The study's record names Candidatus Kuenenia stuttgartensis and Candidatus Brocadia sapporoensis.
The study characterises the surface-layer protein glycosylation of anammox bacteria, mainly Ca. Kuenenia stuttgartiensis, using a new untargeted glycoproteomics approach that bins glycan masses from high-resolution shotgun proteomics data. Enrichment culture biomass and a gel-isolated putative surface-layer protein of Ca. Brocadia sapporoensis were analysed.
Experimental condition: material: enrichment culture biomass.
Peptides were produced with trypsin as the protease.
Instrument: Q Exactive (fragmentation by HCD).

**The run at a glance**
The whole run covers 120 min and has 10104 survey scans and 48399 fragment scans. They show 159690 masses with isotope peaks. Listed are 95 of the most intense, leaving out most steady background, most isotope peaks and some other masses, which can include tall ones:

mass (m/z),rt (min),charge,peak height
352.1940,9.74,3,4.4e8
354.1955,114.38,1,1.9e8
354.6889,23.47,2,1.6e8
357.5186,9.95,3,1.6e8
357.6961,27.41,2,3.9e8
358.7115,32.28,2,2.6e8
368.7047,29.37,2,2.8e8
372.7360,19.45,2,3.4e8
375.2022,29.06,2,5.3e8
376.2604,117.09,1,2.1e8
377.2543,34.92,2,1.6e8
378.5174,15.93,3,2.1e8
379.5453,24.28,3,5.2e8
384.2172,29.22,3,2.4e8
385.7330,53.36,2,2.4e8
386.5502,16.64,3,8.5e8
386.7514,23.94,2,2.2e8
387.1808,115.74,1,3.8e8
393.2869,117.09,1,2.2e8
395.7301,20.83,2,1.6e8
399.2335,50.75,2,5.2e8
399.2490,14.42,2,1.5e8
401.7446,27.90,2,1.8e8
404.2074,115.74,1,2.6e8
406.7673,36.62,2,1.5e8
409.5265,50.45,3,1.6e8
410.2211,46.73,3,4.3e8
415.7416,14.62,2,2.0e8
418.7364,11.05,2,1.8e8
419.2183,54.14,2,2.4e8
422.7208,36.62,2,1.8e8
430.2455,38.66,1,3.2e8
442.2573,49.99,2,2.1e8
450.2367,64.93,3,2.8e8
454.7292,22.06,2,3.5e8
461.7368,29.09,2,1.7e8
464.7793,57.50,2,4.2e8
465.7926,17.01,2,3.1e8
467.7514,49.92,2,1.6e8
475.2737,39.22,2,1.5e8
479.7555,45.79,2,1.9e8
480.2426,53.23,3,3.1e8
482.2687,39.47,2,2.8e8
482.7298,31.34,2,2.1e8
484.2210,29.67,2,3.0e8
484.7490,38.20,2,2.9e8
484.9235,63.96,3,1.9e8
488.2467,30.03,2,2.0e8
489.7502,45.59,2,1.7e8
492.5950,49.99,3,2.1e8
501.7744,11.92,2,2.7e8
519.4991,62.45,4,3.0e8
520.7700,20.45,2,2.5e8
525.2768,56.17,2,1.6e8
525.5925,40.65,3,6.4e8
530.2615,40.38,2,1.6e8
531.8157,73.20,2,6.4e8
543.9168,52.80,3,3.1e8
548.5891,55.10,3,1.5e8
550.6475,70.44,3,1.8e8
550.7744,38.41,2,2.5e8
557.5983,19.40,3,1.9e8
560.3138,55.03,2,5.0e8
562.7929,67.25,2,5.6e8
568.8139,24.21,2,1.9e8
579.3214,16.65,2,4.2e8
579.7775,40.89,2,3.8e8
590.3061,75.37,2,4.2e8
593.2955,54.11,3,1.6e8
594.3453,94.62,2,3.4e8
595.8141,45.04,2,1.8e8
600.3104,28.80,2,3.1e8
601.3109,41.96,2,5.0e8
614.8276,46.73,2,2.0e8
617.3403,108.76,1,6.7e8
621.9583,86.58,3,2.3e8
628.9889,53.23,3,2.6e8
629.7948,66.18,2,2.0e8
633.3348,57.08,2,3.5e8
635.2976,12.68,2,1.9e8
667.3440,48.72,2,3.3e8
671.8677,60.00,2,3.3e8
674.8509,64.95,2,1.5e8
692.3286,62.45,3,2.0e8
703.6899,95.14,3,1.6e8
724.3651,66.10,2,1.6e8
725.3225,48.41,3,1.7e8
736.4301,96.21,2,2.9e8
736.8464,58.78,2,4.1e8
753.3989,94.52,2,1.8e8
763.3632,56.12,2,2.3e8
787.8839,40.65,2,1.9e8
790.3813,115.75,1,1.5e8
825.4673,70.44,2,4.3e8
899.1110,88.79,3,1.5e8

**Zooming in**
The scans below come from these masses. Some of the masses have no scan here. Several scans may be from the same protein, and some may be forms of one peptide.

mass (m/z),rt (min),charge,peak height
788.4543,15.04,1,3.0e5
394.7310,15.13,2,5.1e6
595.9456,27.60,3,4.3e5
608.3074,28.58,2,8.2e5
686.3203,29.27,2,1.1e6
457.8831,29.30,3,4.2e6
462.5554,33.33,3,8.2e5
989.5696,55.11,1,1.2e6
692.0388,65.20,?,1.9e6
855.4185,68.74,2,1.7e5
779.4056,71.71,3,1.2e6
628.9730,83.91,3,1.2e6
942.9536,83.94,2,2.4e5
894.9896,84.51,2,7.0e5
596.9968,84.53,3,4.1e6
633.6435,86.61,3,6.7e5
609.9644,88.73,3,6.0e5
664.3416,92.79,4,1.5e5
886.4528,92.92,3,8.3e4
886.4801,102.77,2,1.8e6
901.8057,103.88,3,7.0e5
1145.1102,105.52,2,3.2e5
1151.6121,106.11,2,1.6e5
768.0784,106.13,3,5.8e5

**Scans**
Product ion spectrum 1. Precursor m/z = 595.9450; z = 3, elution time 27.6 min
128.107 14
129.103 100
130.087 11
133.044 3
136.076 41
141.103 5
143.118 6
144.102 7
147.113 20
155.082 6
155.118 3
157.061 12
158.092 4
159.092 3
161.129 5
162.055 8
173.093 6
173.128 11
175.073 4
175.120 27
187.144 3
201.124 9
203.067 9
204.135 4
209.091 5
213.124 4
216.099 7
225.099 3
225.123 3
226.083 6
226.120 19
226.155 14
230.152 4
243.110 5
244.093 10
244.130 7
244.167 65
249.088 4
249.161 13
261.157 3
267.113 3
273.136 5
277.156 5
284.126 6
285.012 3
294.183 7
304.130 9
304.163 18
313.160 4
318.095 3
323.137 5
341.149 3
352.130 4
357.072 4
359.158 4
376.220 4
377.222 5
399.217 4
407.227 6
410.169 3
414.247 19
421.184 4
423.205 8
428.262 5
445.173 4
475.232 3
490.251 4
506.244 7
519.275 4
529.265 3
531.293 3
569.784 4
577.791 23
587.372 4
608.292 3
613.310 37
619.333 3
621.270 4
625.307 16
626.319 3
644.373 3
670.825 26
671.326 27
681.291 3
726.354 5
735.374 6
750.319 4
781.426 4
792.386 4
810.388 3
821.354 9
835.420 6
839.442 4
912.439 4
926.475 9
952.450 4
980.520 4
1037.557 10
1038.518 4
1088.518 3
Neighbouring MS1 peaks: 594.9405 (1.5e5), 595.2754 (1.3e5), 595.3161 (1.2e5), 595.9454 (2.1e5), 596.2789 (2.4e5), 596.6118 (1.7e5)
Peak annotations:
y1 +R 175.120
y2 +E 304.163
y8(2+) 529.265
y9(2+) +P 577.791
y10(2+) +A 613.310
y11(2+) +D 670.825
y12(3+) +K 490.251
y13(2+) +D 792.386
b2 +SD 203.067
b3 +D 318.095
y1-NH3 158.092
y6-NH3 726.354
y7-NH3 912.439
a2 175.073
imm. W 159.092
y11(2+)+i 671.326
Putative peptide: SDDKDAPQWGPREER (secure, 98%)
From: Corrinoid/iron-sulfur protein small subunit (acsD, Q1PYX6, Kuenenia stuttgartiensis)

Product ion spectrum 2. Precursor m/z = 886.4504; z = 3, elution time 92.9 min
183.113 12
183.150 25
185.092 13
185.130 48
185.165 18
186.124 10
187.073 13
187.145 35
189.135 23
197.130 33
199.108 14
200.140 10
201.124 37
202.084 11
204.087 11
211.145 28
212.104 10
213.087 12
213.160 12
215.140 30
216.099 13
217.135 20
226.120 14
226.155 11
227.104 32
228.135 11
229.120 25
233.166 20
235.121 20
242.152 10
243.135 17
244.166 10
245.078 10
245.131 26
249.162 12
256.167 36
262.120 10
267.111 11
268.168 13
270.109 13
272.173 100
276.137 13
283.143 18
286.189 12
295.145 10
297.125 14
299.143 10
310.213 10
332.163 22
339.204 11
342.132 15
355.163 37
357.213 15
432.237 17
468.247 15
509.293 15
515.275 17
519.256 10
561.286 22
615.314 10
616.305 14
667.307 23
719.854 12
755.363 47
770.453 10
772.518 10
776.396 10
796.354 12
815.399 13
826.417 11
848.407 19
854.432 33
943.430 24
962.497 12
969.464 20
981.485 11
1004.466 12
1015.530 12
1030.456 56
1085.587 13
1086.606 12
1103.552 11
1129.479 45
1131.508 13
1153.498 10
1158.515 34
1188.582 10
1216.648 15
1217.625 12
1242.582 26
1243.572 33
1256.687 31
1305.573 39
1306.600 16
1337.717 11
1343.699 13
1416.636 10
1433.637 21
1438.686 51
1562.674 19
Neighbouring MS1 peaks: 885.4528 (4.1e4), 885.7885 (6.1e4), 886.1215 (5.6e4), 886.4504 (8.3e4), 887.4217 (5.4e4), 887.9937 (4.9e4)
Peak annotations:
y3 +AWR 432.237
y4 +E 561.286
y6 +GH 755.363
y7 +V 854.432
y8 +D 969.464
y9 +C[+57.0215] 1129.479
y10 +I 1242.582
y12 +PV 1438.686
y12(2+) 719.854
b2 +IA 185.130
b3 +A 256.167
b8 770.453
b11 +LMA 1085.587
b12 +M 1216.648
b21-NH3(2+) 1103.552
int. PVI 310.213
int. DKL 357.213
Putative peptide: IAALTGDKLMAMPVIC[+57.0215]DVGHEAWR as its M+3 isotope (secure, 98%)
From: Corrinoid/iron-sulfur protein small subunit (acsD, Q1PYX6, Kuenenia stuttgartiensis)

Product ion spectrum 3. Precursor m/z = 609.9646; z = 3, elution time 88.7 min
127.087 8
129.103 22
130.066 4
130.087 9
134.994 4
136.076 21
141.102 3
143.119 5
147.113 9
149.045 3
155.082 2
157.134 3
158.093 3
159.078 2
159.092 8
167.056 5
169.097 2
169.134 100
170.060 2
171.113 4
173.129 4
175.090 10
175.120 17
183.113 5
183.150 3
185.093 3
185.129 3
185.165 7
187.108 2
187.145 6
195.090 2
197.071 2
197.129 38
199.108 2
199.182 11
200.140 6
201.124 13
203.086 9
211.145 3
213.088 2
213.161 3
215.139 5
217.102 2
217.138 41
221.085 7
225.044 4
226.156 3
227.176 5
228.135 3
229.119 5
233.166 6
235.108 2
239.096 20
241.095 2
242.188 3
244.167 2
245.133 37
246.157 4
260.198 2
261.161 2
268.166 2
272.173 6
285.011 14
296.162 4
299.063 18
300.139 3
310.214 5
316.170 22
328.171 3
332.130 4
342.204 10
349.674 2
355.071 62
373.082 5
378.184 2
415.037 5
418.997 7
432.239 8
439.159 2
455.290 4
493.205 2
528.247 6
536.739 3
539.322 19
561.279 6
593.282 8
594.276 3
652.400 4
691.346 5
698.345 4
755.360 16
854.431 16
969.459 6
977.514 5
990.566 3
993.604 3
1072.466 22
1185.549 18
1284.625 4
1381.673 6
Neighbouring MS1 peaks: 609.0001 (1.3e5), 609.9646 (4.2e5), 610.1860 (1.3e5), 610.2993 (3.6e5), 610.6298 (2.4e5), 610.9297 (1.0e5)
Peak annotations:
y1 +R 175.120
y3 +AW 432.239
y4 +E 561.279
y5 +H 698.345
y5(2+) 349.674
y6 +G 755.360
y6(2+) 378.184
y7 +V 854.431
y8 +D 969.459
y9 +C 1072.466
y9(2+) 536.739
y10 +I 1185.549
y10(2+) 593.282
y11 +V 1284.625
y12 +P 1381.673
y12(2+) 691.346
b2 +LM 245.133
b3 +A 316.170
y1-NH3 158.093
a2 217.138
int. AMP 300.139
int. PVI 310.214
int. MPV 328.171
int. ICD 332.130
int. PVICD 528.247
imm. W 159.092
Putative peptide: LMAMPVICDVGHEAWR (secure, 99%)
From: Corrinoid/iron-sulfur protein small subunit (acsD, Q1PYX6, Kuenenia stuttgartiensis)

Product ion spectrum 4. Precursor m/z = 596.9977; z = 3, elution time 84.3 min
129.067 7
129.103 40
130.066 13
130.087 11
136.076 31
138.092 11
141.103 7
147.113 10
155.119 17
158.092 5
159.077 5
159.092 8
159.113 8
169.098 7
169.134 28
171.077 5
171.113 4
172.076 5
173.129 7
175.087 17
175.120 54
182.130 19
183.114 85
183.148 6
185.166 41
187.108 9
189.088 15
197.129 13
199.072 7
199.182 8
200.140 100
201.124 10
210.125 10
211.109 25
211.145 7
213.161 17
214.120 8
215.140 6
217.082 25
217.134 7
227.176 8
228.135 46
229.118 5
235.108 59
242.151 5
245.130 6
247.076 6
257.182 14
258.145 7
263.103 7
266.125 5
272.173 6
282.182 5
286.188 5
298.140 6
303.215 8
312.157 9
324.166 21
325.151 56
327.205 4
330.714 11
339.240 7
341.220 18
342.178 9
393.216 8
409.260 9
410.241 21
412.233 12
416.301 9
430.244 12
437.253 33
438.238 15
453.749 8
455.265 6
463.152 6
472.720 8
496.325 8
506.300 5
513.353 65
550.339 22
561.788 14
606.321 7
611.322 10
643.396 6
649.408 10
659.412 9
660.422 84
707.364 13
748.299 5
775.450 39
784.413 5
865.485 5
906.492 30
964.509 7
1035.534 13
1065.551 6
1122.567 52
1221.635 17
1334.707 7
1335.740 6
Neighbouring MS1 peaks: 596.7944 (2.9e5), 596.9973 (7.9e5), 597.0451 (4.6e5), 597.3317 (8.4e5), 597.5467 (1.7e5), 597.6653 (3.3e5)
Peak annotations:
y1 +R 175.120
y2 +K 303.215
y3 +L 416.301
y4 +P 513.353
y4(2+) 257.182
y5 +F 660.422
y5(2+) 330.714
y6 +D 775.450
y7 +M 906.492
y7(2+) 453.749
y8 +E 1035.534
y9 +S 1122.567
y9(2+) 561.788
y10 +V 1221.635
y10(2+) 611.322
b2 +QV 228.135
b3 +N 342.178
b4 +I 455.265
y1-NH3 158.092
y2-NH3 286.188
y4-NH3 496.325
y5-NH3 643.396
b2-H2O 210.125
b2-NH3 211.109
b3-H2O 324.166
b3-NH3 325.151
b4-H2O 437.253
b4-NH3 438.238
b5-H2O 550.339
b6-H2O 649.408
b8-H2O 865.485
a2 200.140
int. VS-CO 159.113
int. VS-H2O 169.098
int. LV-CO 185.166
int. VS 187.108
int. SE-CO 189.088
int. SE-H2O 199.072
int. IL-CO 199.182
int. PL 211.145
int. LV 213.161
int. VN 214.120
int. SE 217.082
int. FP-CO 217.134
int. IL 227.176
int. DF-CO 235.108
int. FP 245.130
int. MD 247.076
int. DF 263.103
int. VNI 327.205
int. PLK 339.240
int. NIL 341.220
int. SEMD 463.152
Putative peptide: QVNILVSEMDFPLKR (secure, 99%)
From: Corrinoid/iron-sulfur protein small subunit (acsD, Q1PYX6, Kuenenia stuttgartiensis)

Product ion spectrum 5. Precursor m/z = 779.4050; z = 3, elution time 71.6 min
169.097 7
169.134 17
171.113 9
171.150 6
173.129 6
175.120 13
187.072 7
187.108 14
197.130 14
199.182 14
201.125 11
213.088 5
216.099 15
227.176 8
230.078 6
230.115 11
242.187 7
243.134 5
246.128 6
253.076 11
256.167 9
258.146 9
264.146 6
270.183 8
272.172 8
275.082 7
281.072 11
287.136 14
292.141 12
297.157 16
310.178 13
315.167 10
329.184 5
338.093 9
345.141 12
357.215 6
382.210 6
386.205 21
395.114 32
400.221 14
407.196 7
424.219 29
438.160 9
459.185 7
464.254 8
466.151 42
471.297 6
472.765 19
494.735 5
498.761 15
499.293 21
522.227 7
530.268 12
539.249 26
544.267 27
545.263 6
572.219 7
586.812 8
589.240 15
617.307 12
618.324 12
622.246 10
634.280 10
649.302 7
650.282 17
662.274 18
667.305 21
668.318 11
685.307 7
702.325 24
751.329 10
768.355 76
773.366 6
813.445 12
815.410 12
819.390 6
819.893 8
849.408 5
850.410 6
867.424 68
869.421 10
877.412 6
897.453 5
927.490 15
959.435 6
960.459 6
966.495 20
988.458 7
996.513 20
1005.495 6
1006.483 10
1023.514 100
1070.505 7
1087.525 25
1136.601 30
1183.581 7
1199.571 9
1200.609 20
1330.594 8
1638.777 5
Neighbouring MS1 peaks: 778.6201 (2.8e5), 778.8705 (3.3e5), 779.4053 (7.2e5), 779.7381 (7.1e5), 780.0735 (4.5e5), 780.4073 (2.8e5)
Peak annotations:
y2 +YK 310.178
y3 +N 424.219
y4 +D 539.249
y5 +Q 667.305
y6 +T 768.355
y7 +V 867.424
y8 +V 966.495
y9 +G 1023.514
y10 +I 1136.601
b2 +VS 187.108
b3 +Q 315.167
b4 +A 386.205
b5 +L 499.293
b8 +KGE 813.445
b9 +N 927.490
b9(2+) 464.254
b10 +C[+57.0215] 1087.525
b10(2+) 544.267
b11 +L 1200.609
y3-NH3 407.196
y4-NH3 522.227
y5-H2O 649.302
y5-NH3 650.282
y6-NH3 751.329
y7-H2O 849.408
y9-H2O 1005.495
y9-NH3 1006.483
b2-H2O 169.097
b3-H2O 297.157
b10-NH3 1070.505
b11-NH3 1183.581
a5 471.297
int. IG 171.113
int. VT-CO 173.129
int. GE 187.072
int. LI-CO 199.182
int. VT 201.125
int. SQ 216.099
int. LI 227.176
int. DN 230.078
int. TQ 230.115
int. LK 242.187
int. GVV 256.167
int. IGV 270.183
int. NC[+57.0215] 275.082
int. SQA 287.136
int. VTQ 329.184
int. TQD 345.141
int. GVVT 357.215
int. SQAL 400.221
int. TQDN 459.185
y7-H2O+i 850.410
Putative peptide: VSQALKGENC[+57.0215]LIGVVTQDNYK (secure, 99%)
From: Corrinoid/iron-sulfur protein small subunit (acsD, Q1PYX6, Kuenenia stuttgartiensis)

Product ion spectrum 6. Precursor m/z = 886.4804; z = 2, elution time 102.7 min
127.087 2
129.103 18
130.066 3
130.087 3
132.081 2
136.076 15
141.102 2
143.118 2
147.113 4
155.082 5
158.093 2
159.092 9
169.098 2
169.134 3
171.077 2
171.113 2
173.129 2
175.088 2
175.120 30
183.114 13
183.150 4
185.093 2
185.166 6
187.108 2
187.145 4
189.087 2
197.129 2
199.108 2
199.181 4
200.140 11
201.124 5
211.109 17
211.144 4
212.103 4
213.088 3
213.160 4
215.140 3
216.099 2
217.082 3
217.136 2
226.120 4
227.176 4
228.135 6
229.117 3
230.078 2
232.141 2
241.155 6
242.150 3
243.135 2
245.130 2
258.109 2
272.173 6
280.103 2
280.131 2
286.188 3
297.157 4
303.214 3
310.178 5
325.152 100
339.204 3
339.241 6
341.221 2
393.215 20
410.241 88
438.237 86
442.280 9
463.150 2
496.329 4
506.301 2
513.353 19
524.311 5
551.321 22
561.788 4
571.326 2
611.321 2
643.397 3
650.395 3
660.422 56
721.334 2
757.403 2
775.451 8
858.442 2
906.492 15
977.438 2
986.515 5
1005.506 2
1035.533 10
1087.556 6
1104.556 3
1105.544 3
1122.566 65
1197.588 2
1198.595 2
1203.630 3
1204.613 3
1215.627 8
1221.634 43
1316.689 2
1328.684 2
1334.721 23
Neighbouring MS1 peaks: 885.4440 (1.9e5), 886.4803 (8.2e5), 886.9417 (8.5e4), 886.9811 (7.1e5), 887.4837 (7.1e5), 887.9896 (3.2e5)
Compared with scan 4, the neutral mass is about 17.03 Da lighter. Shared peaks include scan 4's y5, y6, y7, y8, y9, y9(2+), y10 and y10(2+). Moved by the same mass: that scan's b2 to 211.109, b3 to 325.152, b4 to 438.237.
Peak annotations:
y1 +R 175.120
y2 +K 303.214
y4 +PL 513.353
y5 +F 660.422
y6 +D 775.451
y7 +M 906.492
y8 +E 1035.533
y9 +S 1122.566
y9(2+) 561.788
y10 +V 1221.634
y10(2+) 611.321
y11 +L 1334.721
b2 +[-17.0265]-QV 211.109
b3 +N 325.152
b4 +I 438.237
b5 +L 551.321
b6 +V 650.395
y1-NH3 158.093
y2-NH3 286.188
y4-NH3 496.329
y5-NH3 643.397
y9-H2O 1104.556
y9-NH3 1105.544
y10-H2O 1203.630
y10-NH3 1204.613
a2 183.114
a3 297.157
a4 410.241
int. VS-H2O 169.098
int. PL-CO 183.150
int. LV-CO 185.166
int. VS 187.108
int. SE-CO 189.087
int. IL-CO 199.181
int. NI-CO 200.140
int. PL 211.144
int. LV 213.160
int. SE 217.082
int. FP-CO 217.136
int. IL 227.176
int. NI 228.135
int. FP 245.130
int. PLK 339.241
int. NIL 341.221
int. SEMD 463.150
Putative peptide: [-17.0265]-QVNILVSEMDFPLKR (secure, 99%)
From: Corrinoid/iron-sulfur protein small subunit (acsD, Q1PYX6, Kuenenia stuttgartiensis)

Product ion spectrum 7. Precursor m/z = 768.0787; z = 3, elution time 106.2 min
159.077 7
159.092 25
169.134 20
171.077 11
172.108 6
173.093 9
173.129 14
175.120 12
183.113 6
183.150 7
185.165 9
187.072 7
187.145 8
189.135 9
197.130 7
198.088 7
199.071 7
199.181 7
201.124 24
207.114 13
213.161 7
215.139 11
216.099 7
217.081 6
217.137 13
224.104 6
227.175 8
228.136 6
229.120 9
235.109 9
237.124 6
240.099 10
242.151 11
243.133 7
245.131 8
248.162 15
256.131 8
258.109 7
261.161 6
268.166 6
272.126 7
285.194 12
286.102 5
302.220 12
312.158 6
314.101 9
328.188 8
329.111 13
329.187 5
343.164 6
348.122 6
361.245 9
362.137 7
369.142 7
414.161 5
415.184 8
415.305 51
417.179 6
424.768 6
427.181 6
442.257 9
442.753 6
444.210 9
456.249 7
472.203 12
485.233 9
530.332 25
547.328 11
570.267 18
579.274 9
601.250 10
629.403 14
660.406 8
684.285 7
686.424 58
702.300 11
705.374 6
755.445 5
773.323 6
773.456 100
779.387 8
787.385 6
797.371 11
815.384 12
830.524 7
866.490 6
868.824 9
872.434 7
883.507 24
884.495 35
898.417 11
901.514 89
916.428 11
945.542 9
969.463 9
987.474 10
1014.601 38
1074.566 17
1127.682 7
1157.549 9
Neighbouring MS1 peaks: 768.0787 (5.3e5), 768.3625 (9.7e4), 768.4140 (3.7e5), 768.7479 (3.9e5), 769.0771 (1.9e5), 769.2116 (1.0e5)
Peak annotations:
y1 +R[+14.0157] 189.135
y2 +I 302.220
y3 +I 415.305
y4 +D 530.332
y5 +V 629.403
y6 +G 686.424
y7 +S 773.456
y8 +Q 901.514
y9 +L 1014.601
y10 +L 1127.682
y19(2+) 1074.566
b4 472.203
b5 +E 601.250
b6 +T 702.300
b7 +I 815.384
b8 +T 916.428
b9 +A 987.474
y1-NH3 172.108
y2-NH3 285.194
y7-H2O 755.445
y8-H2O 883.507
y8-NH3 884.495
y8-H2O(2+) 442.257
y8-NH3(2+) 442.753
b6-H2O 684.285
b7-H2O 797.371
b8-H2O 898.417
b9-H2O 969.463
b11-H2O 1157.549
a4 444.210
a7 787.385
int. TA 173.093
int. SL-CO 173.129
int. SL-H2O 183.113
int. TI-CO 187.145
int. TI-H2O 197.130
int. QS-H2O 198.088
int. LL-CO 199.181
int. SL 201.124
int. TI 215.139
int. QS 216.099
int. LL 227.175
int. DI 229.120
int. LQ 242.151
int. GVD 272.126
int. VDI 328.188
int. LQS 329.187
int. PMW 415.184
int. WET 417.179
imm. W 159.092
Putative peptide: GPMWETITATSLLQSGVDIIR[+14.0157] (probable, 90%)
From: Corrinoid/iron-sulfur protein small subunit (acsD, Q1PYX6, Kuenenia stuttgartiensis)

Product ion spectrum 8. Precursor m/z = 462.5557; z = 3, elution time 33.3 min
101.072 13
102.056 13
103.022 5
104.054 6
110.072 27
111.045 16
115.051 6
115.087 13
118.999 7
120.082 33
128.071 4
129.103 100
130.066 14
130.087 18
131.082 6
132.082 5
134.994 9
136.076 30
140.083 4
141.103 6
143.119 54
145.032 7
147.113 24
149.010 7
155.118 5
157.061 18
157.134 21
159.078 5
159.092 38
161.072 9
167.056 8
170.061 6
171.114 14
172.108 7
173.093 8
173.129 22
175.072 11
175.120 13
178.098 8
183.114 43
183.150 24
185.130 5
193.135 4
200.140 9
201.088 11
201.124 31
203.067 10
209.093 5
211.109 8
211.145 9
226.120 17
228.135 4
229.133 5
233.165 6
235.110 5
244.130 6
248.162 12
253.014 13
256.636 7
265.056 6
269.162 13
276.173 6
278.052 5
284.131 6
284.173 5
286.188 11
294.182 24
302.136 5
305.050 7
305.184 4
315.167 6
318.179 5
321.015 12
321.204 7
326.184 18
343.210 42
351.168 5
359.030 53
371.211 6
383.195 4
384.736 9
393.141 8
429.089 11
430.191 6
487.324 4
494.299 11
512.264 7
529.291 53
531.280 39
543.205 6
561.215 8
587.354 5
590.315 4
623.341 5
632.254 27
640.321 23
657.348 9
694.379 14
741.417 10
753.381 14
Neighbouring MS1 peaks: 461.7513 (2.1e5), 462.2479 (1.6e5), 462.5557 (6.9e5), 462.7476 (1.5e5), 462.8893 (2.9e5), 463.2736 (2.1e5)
Peak annotations:
y2 +PR[+14.0157] 286.188
y3 +G 343.210
y3(2+) 172.108
y4 +W 529.291
y5 +Q 657.348
b2 +SD 203.067
b5 +DKD 561.215
b6 +A 632.254
y2-NH3 269.162
y3-NH3 326.184
y4-NH3 512.264
y4-NH3(2+) 256.636
y5-NH3 640.321
b5-H2O 543.205
a2 175.072
int. KDA 315.167
int. DKDA 430.191
imm. Q 101.072
imm. W 159.092
Putative peptide: SDDKDAPQWGPR[+14.0157] (uncertain, 60%)
From: Corrinoid/iron-sulfur protein small subunit (acsD, Q1PYX6, Kuenenia stuttgartiensis), if the peptide is right

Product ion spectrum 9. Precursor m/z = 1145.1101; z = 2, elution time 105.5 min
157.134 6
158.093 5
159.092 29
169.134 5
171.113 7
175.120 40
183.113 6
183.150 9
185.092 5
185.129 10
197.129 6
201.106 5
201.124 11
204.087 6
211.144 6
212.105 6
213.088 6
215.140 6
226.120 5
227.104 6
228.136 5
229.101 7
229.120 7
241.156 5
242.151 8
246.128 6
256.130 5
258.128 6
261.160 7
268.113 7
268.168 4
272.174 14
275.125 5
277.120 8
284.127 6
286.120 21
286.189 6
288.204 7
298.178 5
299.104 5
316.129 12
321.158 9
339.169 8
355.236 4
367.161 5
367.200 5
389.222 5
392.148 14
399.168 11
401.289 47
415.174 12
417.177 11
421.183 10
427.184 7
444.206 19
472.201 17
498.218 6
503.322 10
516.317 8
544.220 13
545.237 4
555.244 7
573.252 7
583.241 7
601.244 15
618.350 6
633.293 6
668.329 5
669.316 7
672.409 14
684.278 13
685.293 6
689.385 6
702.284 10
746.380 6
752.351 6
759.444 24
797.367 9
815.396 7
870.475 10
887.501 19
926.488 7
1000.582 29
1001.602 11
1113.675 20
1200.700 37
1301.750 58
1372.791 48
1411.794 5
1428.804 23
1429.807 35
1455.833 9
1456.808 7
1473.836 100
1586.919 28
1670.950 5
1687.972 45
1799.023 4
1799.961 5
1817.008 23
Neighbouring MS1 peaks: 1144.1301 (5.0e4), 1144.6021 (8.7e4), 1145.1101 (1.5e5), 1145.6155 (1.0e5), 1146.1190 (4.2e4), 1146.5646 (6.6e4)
Peak annotations:
y1 +R 175.120
y2 +I 288.204
y3 +I 401.289
y4 +D 516.317
y6 +GV 672.409
y7 +S 759.444
y8 +Q 887.501
y9 +L 1000.582
y10 +L 1113.675
y11 +S 1200.700
y12 +T 1301.750
y13 +A 1372.791
y14 +T 1473.836
y15 +I 1586.919
y16 +T 1687.972
y17 +E 1817.008
b3 +GPM 286.120
b4 +W 472.201
b5 +E 601.244
b6 +T 702.284
y1-NH3 158.093
y8-NH3 870.475
y14-H2O 1455.833
y14-NH3 1456.808
y16-NH3 1670.950
y17-H2O 1799.023
y17-NH3 1799.961
b3-H2O 268.113
b5-H2O 583.241
b6-H2O 684.278
b7-H2O 797.367
a3 258.128
a4 444.206
a5 573.252
int. SL-H2O 183.113
int. TI-H2O 197.129
int. PM-CO 201.106
int. SL 201.124
int. TI 215.140
int. PM 229.101
int. DI 229.120
int. LQ 242.151
int. WE 316.129
int. LLQ 355.236
int. WET-H2O 399.168
int. WET 417.177
imm. W 159.092
Putative peptide: GPMWETITATSLLQSGVDIIR as its M+1 isotope (secure, 99%)
From: Corrinoid/iron-sulfur protein small subunit (acsD, Q1PYX6, Kuenenia stuttgartiensis)

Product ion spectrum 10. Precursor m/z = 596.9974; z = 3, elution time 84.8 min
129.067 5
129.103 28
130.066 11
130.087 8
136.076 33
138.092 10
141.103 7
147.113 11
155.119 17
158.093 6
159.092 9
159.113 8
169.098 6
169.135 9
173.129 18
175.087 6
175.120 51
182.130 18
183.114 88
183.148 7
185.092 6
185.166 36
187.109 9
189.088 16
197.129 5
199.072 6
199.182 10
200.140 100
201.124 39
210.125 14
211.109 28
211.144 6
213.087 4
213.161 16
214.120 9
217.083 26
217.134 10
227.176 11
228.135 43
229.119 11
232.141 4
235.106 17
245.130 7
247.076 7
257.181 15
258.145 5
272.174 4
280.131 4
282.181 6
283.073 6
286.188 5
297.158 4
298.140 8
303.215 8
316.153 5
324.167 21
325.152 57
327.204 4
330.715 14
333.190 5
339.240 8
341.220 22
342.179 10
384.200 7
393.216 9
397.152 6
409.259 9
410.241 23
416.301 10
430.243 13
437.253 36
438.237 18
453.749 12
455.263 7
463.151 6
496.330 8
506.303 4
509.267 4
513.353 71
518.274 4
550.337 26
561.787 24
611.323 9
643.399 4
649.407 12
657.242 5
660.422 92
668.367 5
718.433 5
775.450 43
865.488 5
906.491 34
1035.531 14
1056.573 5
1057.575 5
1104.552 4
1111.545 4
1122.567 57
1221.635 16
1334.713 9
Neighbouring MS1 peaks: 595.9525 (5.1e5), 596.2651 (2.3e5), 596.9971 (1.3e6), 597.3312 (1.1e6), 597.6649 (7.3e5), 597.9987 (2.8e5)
The same precursor as scan 4 and at about the same time. The peaks in common include scan 4's y6, y7, y7(2+), y8, y9, y9(2+), y10 and y10(2+).
Peak annotations:
y1 +R 175.120
y2 +K 303.215
y3 +L 416.301
y4 +P 513.353
y4(2+) 257.181
y5 +F 660.422
y5(2+) 330.715
y6 +D 775.450
y7 +M 906.491
y7(2+) 453.749
y8 +E 1035.531
y8(2+) 518.274
y9 +S 1122.567
y9(2+) 561.787
y10 +V 1221.635
y10(2+) 611.323
y11 +L 1334.713
b2 +QV 228.135
b3 +N 342.179
b4 +I 455.263
y1-NH3 158.093
y2-NH3 286.188
y4-NH3 496.330
y5-NH3 643.399
y8-H2O(2+) 509.267
y9-H2O 1104.552
b2-H2O 210.125
b2-NH3 211.109
b3-H2O 324.167
b3-NH3 325.152
b4-H2O 437.253
b4-NH3 438.237
b5-H2O 550.337
b6-H2O 649.407
b8-H2O 865.488
b10-H2O 1111.545
a2 200.140
int. VS-CO 159.113
int. VS-H2O 169.098
int. PL-CO 183.148
int. LV-CO 185.166
int. VS 187.109
int. SE-CO 189.088
int. SE-H2O 199.072
int. IL-CO 199.182
int. PL 211.144
int. LV 213.161
int. VN 214.120
int. SE 217.083
int. FP-CO 217.134
int. IL 227.176
int. FP 245.130
int. MD 247.076
int. VSE-H2O 298.140
int. VSE 316.153
int. VNI 327.204
int. PLK 339.240
int. NIL 341.220
int. SEMD 463.151
Putative peptide: QVNILVSEMDFPLKR (secure, 99%)
From: Corrinoid/iron-sulfur protein small subunit (acsD, Q1PYX6, Kuenenia stuttgartiensis)

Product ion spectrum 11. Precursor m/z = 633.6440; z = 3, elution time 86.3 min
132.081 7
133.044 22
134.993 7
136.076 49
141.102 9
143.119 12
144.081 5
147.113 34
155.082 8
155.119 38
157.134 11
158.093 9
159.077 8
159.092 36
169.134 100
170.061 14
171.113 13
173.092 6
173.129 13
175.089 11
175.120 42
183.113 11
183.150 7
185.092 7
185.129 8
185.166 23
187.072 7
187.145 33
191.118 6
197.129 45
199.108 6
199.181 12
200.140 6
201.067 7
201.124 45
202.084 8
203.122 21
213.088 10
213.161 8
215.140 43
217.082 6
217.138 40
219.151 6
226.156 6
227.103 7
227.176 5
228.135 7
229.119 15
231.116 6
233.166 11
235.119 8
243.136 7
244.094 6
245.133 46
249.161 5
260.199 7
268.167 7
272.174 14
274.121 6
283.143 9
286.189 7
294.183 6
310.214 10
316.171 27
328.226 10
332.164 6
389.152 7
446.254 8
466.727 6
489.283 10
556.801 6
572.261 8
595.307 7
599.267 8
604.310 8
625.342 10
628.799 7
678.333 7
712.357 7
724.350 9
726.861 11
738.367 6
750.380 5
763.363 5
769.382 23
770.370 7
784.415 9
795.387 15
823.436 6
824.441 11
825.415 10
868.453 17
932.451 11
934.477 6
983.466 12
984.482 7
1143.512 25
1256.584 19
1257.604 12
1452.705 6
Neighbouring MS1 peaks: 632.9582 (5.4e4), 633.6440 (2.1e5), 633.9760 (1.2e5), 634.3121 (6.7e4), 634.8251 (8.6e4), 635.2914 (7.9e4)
Against scan 3, the neutral mass is about 71.04 Da heavier. Shared peaks include that scan's b2, b3 and y1. Shifted by that mass, divided by the ion's charge: scan 3's y5 to 769.382 (y6 here), y9 to 1143.512, y9(2+) to 572.261, y10 to 1256.584, y10(2+) to 628.799.
Peak annotations:
y1 +R 175.120
y5 712.357
y6 +G 769.382
y7 +V 868.453
y8 +D 983.466
y9 +C[+57.0215] 1143.512
y9(2+) 572.261
y10 +I 1256.584
y10(2+) 628.799
y11(2+) +V 678.333
y12 +P 1452.705
y12(2+) 726.861
b2 +LM 245.133
b3 +A 316.171
y1-NH3 158.093
a2 217.138
int. PVI 310.214
int. IC[+57.0215]D 389.152
imm. C(cam) 133.044
imm. W 159.092
Putative peptide: LMAMPVIC[+57.0215]DVGHE[+14.0157]AWR (favoured, 75%)
From: Corrinoid/iron-sulfur protein small subunit (acsD, Q1PYX6, Kuenenia stuttgartiensis), if the peptide is right

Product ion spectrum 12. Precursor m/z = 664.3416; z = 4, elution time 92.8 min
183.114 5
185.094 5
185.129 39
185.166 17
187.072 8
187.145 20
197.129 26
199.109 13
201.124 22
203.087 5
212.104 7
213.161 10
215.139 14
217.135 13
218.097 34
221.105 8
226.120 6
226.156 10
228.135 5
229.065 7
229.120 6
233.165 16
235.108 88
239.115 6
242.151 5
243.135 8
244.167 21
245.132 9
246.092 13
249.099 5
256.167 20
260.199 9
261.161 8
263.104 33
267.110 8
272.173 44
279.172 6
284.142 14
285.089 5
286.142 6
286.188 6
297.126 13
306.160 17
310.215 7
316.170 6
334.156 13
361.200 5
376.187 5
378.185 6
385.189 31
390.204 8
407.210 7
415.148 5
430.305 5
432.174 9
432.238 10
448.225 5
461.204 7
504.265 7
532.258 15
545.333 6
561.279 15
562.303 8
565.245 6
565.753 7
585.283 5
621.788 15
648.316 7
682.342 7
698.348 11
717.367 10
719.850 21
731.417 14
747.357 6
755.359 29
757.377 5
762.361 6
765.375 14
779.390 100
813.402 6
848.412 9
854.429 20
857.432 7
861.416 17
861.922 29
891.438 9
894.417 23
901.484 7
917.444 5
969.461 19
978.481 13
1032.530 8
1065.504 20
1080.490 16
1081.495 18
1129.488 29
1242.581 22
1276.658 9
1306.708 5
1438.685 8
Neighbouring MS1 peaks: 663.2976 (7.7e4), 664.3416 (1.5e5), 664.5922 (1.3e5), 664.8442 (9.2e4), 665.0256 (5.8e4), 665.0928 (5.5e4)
Against scan 3, this peptide measures about 826.47 Da heavier. Shared peaks include that scan's y3, y4, y5, y6, y6(2+), y7 and y8.
Peak annotations:
y2 +WR 361.200
y3 +A 432.238
y4 +E 561.279
y5 +H 698.348
y6 +G 755.359
y6(2+) 378.185
y7 +V 854.429
y8 +D 969.461
y9 +C[+57.0215] 1129.488
y9(2+) 565.245
y10 +I 1242.581
y10(2+) 621.788
y12 +PV 1438.685
y12(2+) 719.850
b2 +IA 185.129
b3 +A 256.167
b22(3+) 765.375
int. PVI 310.215
int. LMA 316.170
Putative peptide: IAALTGDKLMAMPVIC[+57.0215]DVGHEAWR (secure, 99%)
From: Corrinoid/iron-sulfur protein small subunit (acsD, Q1PYX6, Kuenenia stuttgartiensis)

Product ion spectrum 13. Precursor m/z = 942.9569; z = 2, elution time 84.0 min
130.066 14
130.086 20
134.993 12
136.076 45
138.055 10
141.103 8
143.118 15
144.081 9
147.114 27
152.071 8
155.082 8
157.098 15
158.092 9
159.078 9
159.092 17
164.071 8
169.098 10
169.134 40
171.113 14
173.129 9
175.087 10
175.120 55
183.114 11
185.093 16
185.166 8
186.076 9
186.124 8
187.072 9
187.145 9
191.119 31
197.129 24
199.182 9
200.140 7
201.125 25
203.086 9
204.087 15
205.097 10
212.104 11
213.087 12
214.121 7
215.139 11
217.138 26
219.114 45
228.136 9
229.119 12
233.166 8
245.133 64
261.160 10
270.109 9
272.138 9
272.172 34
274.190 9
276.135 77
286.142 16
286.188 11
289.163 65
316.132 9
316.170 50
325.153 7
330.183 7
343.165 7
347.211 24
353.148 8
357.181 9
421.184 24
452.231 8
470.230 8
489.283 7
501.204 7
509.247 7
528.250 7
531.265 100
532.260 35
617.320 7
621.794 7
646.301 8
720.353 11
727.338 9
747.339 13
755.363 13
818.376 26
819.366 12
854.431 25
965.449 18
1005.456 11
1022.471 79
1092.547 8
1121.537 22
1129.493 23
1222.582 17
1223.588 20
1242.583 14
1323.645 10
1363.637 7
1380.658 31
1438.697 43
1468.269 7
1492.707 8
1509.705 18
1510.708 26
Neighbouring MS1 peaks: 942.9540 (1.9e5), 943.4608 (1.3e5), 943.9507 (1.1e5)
Against scan 3, this peptide measures about 57.03 Da heavier. The peaks in common include that scan's b2, b3, y1, y6 and y7. Shifted by that mass, divided by the ion's charge: that scan's y9 to 1129.493, y10 to 1242.583, y10(2+) to 621.794, y12 to 1438.697.
Peak annotations:
y1 +R 175.120
y6 755.363
y7 +V 854.431
y9 +C[+57.0215]D 1129.493
y10 +I 1242.583
y10(2+) 621.794
y12 +PV 1438.697
b2 +LM 245.133
b3 +A 316.170
b13(2+) 727.338
y1-NH3 158.092
y11-H2O 1323.645
a2 217.138
imm. W 159.092
Putative peptide: LMAMPVIC[+57.0215]DVGHEAWR (probable, 95%)
From: Corrinoid/iron-sulfur protein small subunit (acsD, Q1PYX6, Kuenenia stuttgartiensis)
Likely co-fragmented peptide: AFGVEGTTVGFATDGANNR (2+), giving b2 219.114, b3 276.135, y2 289.163, y5 531.265, y7 747.339, y8 818.376, y9 965.449, y10 1022.471, y11 1121.537, y12 1222.582, y14 1380.658, y15 1509.705

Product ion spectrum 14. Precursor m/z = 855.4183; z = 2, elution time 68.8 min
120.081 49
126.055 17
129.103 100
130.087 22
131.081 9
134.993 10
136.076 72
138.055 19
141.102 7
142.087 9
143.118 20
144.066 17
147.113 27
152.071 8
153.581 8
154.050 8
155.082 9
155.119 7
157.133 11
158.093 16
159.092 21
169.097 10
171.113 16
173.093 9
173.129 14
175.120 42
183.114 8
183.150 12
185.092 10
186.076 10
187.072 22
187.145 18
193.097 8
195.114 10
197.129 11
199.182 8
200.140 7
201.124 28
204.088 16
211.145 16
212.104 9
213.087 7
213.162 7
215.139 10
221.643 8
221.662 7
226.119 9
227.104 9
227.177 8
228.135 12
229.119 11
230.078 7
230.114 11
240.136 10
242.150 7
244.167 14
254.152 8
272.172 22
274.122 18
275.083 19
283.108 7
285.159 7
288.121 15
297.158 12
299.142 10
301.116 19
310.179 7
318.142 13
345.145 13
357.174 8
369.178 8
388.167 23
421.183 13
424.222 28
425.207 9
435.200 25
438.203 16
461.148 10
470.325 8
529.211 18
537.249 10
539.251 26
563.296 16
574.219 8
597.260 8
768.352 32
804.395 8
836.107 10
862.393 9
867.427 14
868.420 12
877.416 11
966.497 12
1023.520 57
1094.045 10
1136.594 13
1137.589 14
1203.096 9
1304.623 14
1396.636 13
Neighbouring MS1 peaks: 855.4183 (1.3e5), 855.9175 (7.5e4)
Against scan 5, this peptide measures about 626.37 Da lighter. The peaks in common include that scan's y2, y3, y4, y6, y7, y8, y9 and y10. Shifted by that mass: scan 5's b8 to 187.072 (b2 here), b9 to 301.116 (b3 here), b10 to 461.148 (b4 here).
Peak annotations:
y1 +K 147.113
y2 +Y 310.179
y3 +N 424.222
y4 +D 539.251
y6 +TQ 768.352
y7 +V 867.427
y8 +V 966.497
y9 +G 1023.520
y10 +I 1136.594
b2 +GE 187.072
b3 +N 301.116
b4 +C[+57.0215] 461.148
y1-H2O 129.103
y1-NH3 130.087
y7-H2O(2+) 425.207
b3-H2O 283.108
int. TQD 345.145
int. NC[+57.0215]L 388.167
imm. Y 136.076
y10+i 1137.589
Putative peptide: GENC[+57.0215]LIGVVTQDNYK (secure, 99%)
From: Corrinoid/iron-sulfur protein small subunit (acsD, Q1PYX6, Kuenenia stuttgartiensis)

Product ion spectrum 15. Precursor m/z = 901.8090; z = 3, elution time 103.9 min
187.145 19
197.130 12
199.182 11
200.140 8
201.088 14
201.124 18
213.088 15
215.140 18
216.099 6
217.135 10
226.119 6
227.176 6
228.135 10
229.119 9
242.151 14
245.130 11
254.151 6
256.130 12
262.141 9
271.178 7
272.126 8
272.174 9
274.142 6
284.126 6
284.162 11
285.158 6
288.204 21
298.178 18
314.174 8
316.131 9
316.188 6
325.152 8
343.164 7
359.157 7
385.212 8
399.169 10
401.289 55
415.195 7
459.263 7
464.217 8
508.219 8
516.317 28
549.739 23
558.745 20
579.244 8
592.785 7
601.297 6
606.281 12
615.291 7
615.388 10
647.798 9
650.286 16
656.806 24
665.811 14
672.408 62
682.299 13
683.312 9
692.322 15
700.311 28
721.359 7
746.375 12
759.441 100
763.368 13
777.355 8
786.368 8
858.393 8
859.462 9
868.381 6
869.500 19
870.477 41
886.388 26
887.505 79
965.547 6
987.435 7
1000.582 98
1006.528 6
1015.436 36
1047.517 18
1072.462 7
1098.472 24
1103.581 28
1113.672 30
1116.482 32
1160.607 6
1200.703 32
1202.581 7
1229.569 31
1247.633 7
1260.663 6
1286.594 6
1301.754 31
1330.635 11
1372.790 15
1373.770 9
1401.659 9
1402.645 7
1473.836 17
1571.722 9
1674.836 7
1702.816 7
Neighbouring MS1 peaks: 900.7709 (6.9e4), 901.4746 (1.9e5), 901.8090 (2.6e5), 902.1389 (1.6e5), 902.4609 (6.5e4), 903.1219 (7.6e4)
Peak annotations:
y2 +IR 288.204
y3 +I 401.289
y4 +D 516.317
y5 +V 615.388
y6 +G 672.408
y7 +S 759.441
y8 +Q 887.505
y9 +L 1000.582
y10 +L 1113.672
y11 +S 1200.703
y12 +T 1301.754
y13 +A 1372.790
y14 +T 1473.836
b3 +EER 415.195
b6 +GPM 700.311
b7 +W 886.388
b8 +E 1015.436
b8(2+) 508.219
b9 +T 1116.482
b9(2+) 558.745
b10 +I 1229.569
b10(2+) 615.291
b11 +T 1330.635
b11(2+) 665.811
b12 +A 1401.659
b15 +TSL 1702.816
y2-NH3 271.178
y8-H2O 869.500
y8-NH3 870.477
b6-H2O 682.299
b7-H2O 868.381
b9-H2O 1098.472
b9-H2O(2+) 549.739
b10-H2O(2+) 606.281
b11-H2O(2+) 656.806
b12-H2O(2+) 692.322
b14-H2O 1571.722
b14-H2O(2+) 786.368
a7 858.393
a8 987.435
a15 1674.836
int. TI-CO 187.145
int. TI-H2O 197.130
int. LL-CO 199.182
int. SL 201.124
int. TI 215.140
int. QS 216.099
int. LL 227.176
int. DI 229.119
int. LQ 242.151
int. TAT-H2O 256.130
int. GVD 272.126
int. TAT 274.142
int. TIT-H2O 298.178
int. WE 316.131
int. TIT 316.188
int. SGVD 359.157
int. GVDI 385.212
Putative peptide: EERGPMWETITATSLLQSGVDIIR as its M+1 isotope (secure, 99%)
From: Corrinoid/iron-sulfur protein small subunit (acsD, Q1PYX6, Kuenenia stuttgartiensis)

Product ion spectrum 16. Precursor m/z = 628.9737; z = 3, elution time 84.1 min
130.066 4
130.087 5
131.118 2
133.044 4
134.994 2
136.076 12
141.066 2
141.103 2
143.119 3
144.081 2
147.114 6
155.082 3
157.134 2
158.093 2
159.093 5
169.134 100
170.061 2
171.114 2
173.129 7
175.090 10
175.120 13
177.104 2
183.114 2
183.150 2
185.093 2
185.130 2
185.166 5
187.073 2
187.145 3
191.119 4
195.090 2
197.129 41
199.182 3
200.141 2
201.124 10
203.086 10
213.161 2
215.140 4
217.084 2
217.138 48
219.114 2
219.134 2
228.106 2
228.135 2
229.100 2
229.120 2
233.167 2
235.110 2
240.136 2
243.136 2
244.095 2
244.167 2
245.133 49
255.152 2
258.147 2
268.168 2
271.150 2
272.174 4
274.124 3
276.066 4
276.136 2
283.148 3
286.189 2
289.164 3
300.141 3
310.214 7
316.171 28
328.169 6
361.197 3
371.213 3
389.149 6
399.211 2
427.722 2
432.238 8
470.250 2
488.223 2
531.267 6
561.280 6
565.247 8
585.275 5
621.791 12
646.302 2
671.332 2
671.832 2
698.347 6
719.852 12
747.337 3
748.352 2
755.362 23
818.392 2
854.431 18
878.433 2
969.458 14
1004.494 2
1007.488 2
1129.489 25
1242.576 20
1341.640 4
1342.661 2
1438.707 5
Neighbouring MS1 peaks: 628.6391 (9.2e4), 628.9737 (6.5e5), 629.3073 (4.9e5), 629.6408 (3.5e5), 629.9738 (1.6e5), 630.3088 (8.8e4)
Same neutral mass as scan 13, in a different charge state and at about the same time. Recurring here: scan 13's b3, y1, y6, y7, y9, y10, y10(2+) and y12.
Peak annotations:
y1 +R 175.120
y2 +W 361.197
y3 +A 432.238
y4 +E 561.280
y5 +H 698.347
y6 +G 755.362
y7 +V 854.431
y7(2+) 427.722
y8 +D 969.458
y9 +C[+57.0215] 1129.489
y9(2+) 565.247
y10 +I 1242.576
y10(2+) 621.791
y11 +V 1341.640
y11(2+) 671.332
y12 +P 1438.707
y12(2+) 719.852
b2 +LM 245.133
b3 +A 316.171
y1-NH3 158.093
a2 217.138
int. PV-CO 169.134
int. MA-CO 175.090
int. VI-CO 185.166
int. GH 195.090
int. PV 197.129
int. MA 203.086
int. VI 213.161
int. MP 229.100
int. IC[+57.0215] 274.124
int. C[+57.0215]D 276.066
int. AMP 300.141
int. PVI 310.214
int. MPV 328.169
int. IC[+57.0215]D 389.149
int. AMPV 399.211
int. VIC[+57.0215]D 488.223
int. PVIC[+57.0215]D 585.275
imm. C(cam) 133.044
imm. W 159.093
y11(2+)+i 671.832
Putative peptide: LMAMPVIC[+57.0215]DVGHEAWR (secure, 99%)
From: Corrinoid/iron-sulfur protein small subunit (acsD, Q1PYX6, Kuenenia stuttgartiensis)

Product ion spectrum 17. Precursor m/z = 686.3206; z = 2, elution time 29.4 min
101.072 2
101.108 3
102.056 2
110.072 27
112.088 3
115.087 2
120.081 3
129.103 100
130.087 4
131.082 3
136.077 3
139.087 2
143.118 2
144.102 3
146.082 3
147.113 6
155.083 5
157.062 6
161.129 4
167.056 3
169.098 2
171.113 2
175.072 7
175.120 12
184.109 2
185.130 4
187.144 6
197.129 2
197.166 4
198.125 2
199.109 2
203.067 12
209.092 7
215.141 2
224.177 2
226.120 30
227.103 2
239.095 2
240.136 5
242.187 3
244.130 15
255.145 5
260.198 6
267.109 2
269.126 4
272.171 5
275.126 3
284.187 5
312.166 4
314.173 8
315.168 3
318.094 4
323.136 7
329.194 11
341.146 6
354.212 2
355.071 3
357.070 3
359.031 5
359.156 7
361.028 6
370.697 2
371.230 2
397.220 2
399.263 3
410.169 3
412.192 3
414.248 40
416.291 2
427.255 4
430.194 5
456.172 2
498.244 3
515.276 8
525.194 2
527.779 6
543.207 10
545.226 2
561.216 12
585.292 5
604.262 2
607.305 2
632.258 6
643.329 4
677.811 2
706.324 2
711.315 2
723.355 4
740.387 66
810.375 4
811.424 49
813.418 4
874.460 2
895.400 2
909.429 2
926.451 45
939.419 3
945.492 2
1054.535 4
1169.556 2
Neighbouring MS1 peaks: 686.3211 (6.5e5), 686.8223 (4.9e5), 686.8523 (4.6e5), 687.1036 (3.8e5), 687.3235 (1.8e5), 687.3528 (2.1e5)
Against scan 1, this peptide measures about 414.19 Da lighter. The peaks in common include that scan's b2, b3 and y1. Shifted by that mass, divided by the ion's charge: that scan's y9(2+) to 370.697 (y6(2+) here), y13(2+) to 585.292 (y10(2+) here).
Peak annotations:
y1 +R 175.120
y2 +P 272.171
y3 +G 329.194
y4 +W 515.276
y5 +Q 643.329
y6 +P 740.387
y6(2+) 370.697
y7 +A 811.424
y8 +D 926.451
y9 +K 1054.535
y9(2+) 527.779
y10(2+) +D 585.292
b2 +SD 203.067
b3 +D 318.094
b5 +KD 561.216
b6 +A 632.258
y2-NH3 255.145
y3-NH3 312.166
y4-NH3 498.244
y6-NH3 723.355
y8-NH3 909.429
b5-H2O 543.207
a2 175.072
a6 604.262
p-NH3(2+) 677.811
int. KDA 315.168
int. DDK 359.156
int. DKDA 430.194
imm. Q 101.072
imm. K 101.108
imm. R-NH3 112.088
Putative peptide: SDDKDAPQWGPR (secure, 99%)
From: Corrinoid/iron-sulfur protein small subunit (acsD, Q1PYX6, Kuenenia stuttgartiensis)

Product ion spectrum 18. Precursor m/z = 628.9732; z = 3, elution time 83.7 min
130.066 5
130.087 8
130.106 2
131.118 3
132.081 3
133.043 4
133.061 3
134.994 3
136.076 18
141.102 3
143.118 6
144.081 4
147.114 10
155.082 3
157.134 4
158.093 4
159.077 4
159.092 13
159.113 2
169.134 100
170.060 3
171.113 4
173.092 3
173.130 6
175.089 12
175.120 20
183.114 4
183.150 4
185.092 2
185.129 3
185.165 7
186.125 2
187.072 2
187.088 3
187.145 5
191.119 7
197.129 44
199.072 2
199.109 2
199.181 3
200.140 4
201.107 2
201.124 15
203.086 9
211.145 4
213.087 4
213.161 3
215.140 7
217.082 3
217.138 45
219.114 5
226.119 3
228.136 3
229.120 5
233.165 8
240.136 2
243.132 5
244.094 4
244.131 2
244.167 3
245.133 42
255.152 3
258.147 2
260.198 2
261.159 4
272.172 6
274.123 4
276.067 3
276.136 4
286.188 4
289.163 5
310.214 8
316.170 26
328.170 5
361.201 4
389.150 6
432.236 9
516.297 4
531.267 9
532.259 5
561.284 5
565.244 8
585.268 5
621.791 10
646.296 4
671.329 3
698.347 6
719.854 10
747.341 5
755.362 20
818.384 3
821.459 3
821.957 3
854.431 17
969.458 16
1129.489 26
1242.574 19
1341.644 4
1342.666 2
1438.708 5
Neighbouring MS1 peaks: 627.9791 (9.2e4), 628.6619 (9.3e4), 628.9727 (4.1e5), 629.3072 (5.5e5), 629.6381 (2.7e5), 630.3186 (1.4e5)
Same neutral mass as scan 13, in a different charge state and at about the same time. Shared peaks include scan 13's b3, y1, y6, y7, y9, y10, y10(2+) and y12.
Peak annotations:
y1 +R 175.120
y2 +W 361.201
y3 +A 432.236
y4 +E 561.284
y5 +H 698.347
y6 +G 755.362
y7 +V 854.431
y8 +D 969.458
y9 +C[+57.0215] 1129.489
y9(2+) 565.244
y10 +I 1242.574
y10(2+) 621.791
y11 +V 1341.644
y11(2+) 671.329
y12 +P 1438.708
y12(2+) 719.854
b2 +LM 245.133
b3 +A 316.170
y1-NH3 158.093
a2 217.138
int. PVI 310.214
int. MPV 328.170
int. IC[+57.0215]D 389.150
imm. C(cam) 133.043
imm. W 159.092
Putative peptide: LMAMPVIC[+57.0215]DVGHEAWR (secure, 99%)
From: Corrinoid/iron-sulfur protein small subunit (acsD, Q1PYX6, Kuenenia stuttgartiensis)

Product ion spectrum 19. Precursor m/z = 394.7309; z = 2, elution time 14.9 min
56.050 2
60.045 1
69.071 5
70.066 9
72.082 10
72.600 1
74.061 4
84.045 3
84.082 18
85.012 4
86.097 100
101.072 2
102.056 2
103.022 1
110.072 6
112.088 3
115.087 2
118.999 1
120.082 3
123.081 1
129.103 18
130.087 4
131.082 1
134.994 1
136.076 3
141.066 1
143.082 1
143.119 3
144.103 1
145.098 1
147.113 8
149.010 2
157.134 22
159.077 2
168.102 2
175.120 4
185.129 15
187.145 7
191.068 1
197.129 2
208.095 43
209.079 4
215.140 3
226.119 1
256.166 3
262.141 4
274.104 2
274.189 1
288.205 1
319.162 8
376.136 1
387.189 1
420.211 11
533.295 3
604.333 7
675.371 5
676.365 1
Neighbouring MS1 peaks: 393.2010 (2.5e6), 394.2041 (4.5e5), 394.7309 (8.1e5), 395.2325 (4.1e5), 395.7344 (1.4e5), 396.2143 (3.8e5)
Peak annotations:
y1 +K 147.113
y2 +D 262.141
y3 +G 319.162
y4 +T 420.211
y5 +L 533.295
y6 +A 604.333
y7 +A 675.371
b2 +IA 185.129
b3 +A 256.166
y1-H2O 129.103
y1-NH3 130.087
a2 157.134
int. AA-CO 115.087
int. TG-CO 131.082
int. TG-H2O 141.066
int. AA 143.082
int. TG 159.077
int. LT-CO 187.145
int. LT-H2O 197.129
int. LT 215.140
int. TGD 274.104
int. LTGD 387.189
imm. T 74.061
imm. K-NH3 84.082
imm. L/I 86.097
Putative peptide: IAALTGDK (probable, 90%) or LAALTGDK (outside chance, 10%)
From: Corrinoid/iron-sulfur protein small subunit (acsD, Q1PYX6, Kuenenia stuttgartiensis)

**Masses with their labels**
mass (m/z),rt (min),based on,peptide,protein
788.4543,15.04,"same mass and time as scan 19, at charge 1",IAALTGDK,acsD
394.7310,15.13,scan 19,IAALTGDK,acsD
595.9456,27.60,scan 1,SDDKDAPQWGPREER,acsD
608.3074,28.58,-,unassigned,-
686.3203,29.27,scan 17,SDDKDAPQWGPR,acsD
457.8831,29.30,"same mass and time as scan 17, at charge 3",SDDKDAPQWGPR,acsD
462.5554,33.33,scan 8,SDDKDAPQWGPR[+14.0157] (uncertain),"acsD, if the peptide is right"
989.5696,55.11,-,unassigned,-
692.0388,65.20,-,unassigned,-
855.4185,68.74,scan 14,GENC[+57.0215]LIGVVTQDNYK,acsD
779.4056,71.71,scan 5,VSQALKGENC[+57.0215]LIGVVTQDNYK,acsD
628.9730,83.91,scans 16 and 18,LMAMPVIC[+57.0215]DVGHEAWR,acsD
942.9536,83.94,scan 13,LMAMPVIC[+57.0215]DVGHEAWR,acsD
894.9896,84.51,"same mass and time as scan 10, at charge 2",QVNILVSEMDFPLKR,acsD
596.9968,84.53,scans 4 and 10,QVNILVSEMDFPLKR,acsD
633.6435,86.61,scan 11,LMAMPVIC[+57.0215]DVGHE[+14.0157]AWR (uncertain),"acsD, if the peptide is right"
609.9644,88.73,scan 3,LMAMPVICDVGHEAWR,acsD
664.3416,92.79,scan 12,IAALTGDKLMAMPVIC[+57.0215]DVGHEAWR,acsD
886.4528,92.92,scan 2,IAALTGDKLMAMPVIC[+57.0215]DVGHEAWR as its M+3 isotope,acsD
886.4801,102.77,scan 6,[-17.0265]-QVNILVSEMDFPLKR,acsD
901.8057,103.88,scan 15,EERGPMWETITATSLLQSGVDIIR as its M+1 isotope,acsD
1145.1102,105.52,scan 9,GPMWETITATSLLQSGVDIIR as its M+1 isotope,acsD
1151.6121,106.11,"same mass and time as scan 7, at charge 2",GPMWETITATSLLQSGVDIIR[+14.0157],acsD
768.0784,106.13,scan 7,GPMWETITATSLLQSGVDIIR[+14.0157],acsD

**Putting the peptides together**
- Scans 1, 2, 3, 4, 5, 6, 7, 9, 10, 12, 13, 14, 15, 16, 17, 18 and 19: 10 peptides of Corrinoid/iron-sulfur protein small subunit (acsD, Q1PYX6, Kuenenia stuttgartiensis). These scans cover residues 150-170, 196-210, 236-259 and 265-300 of its 318 residues. Scans 8 and 11 may belong here too.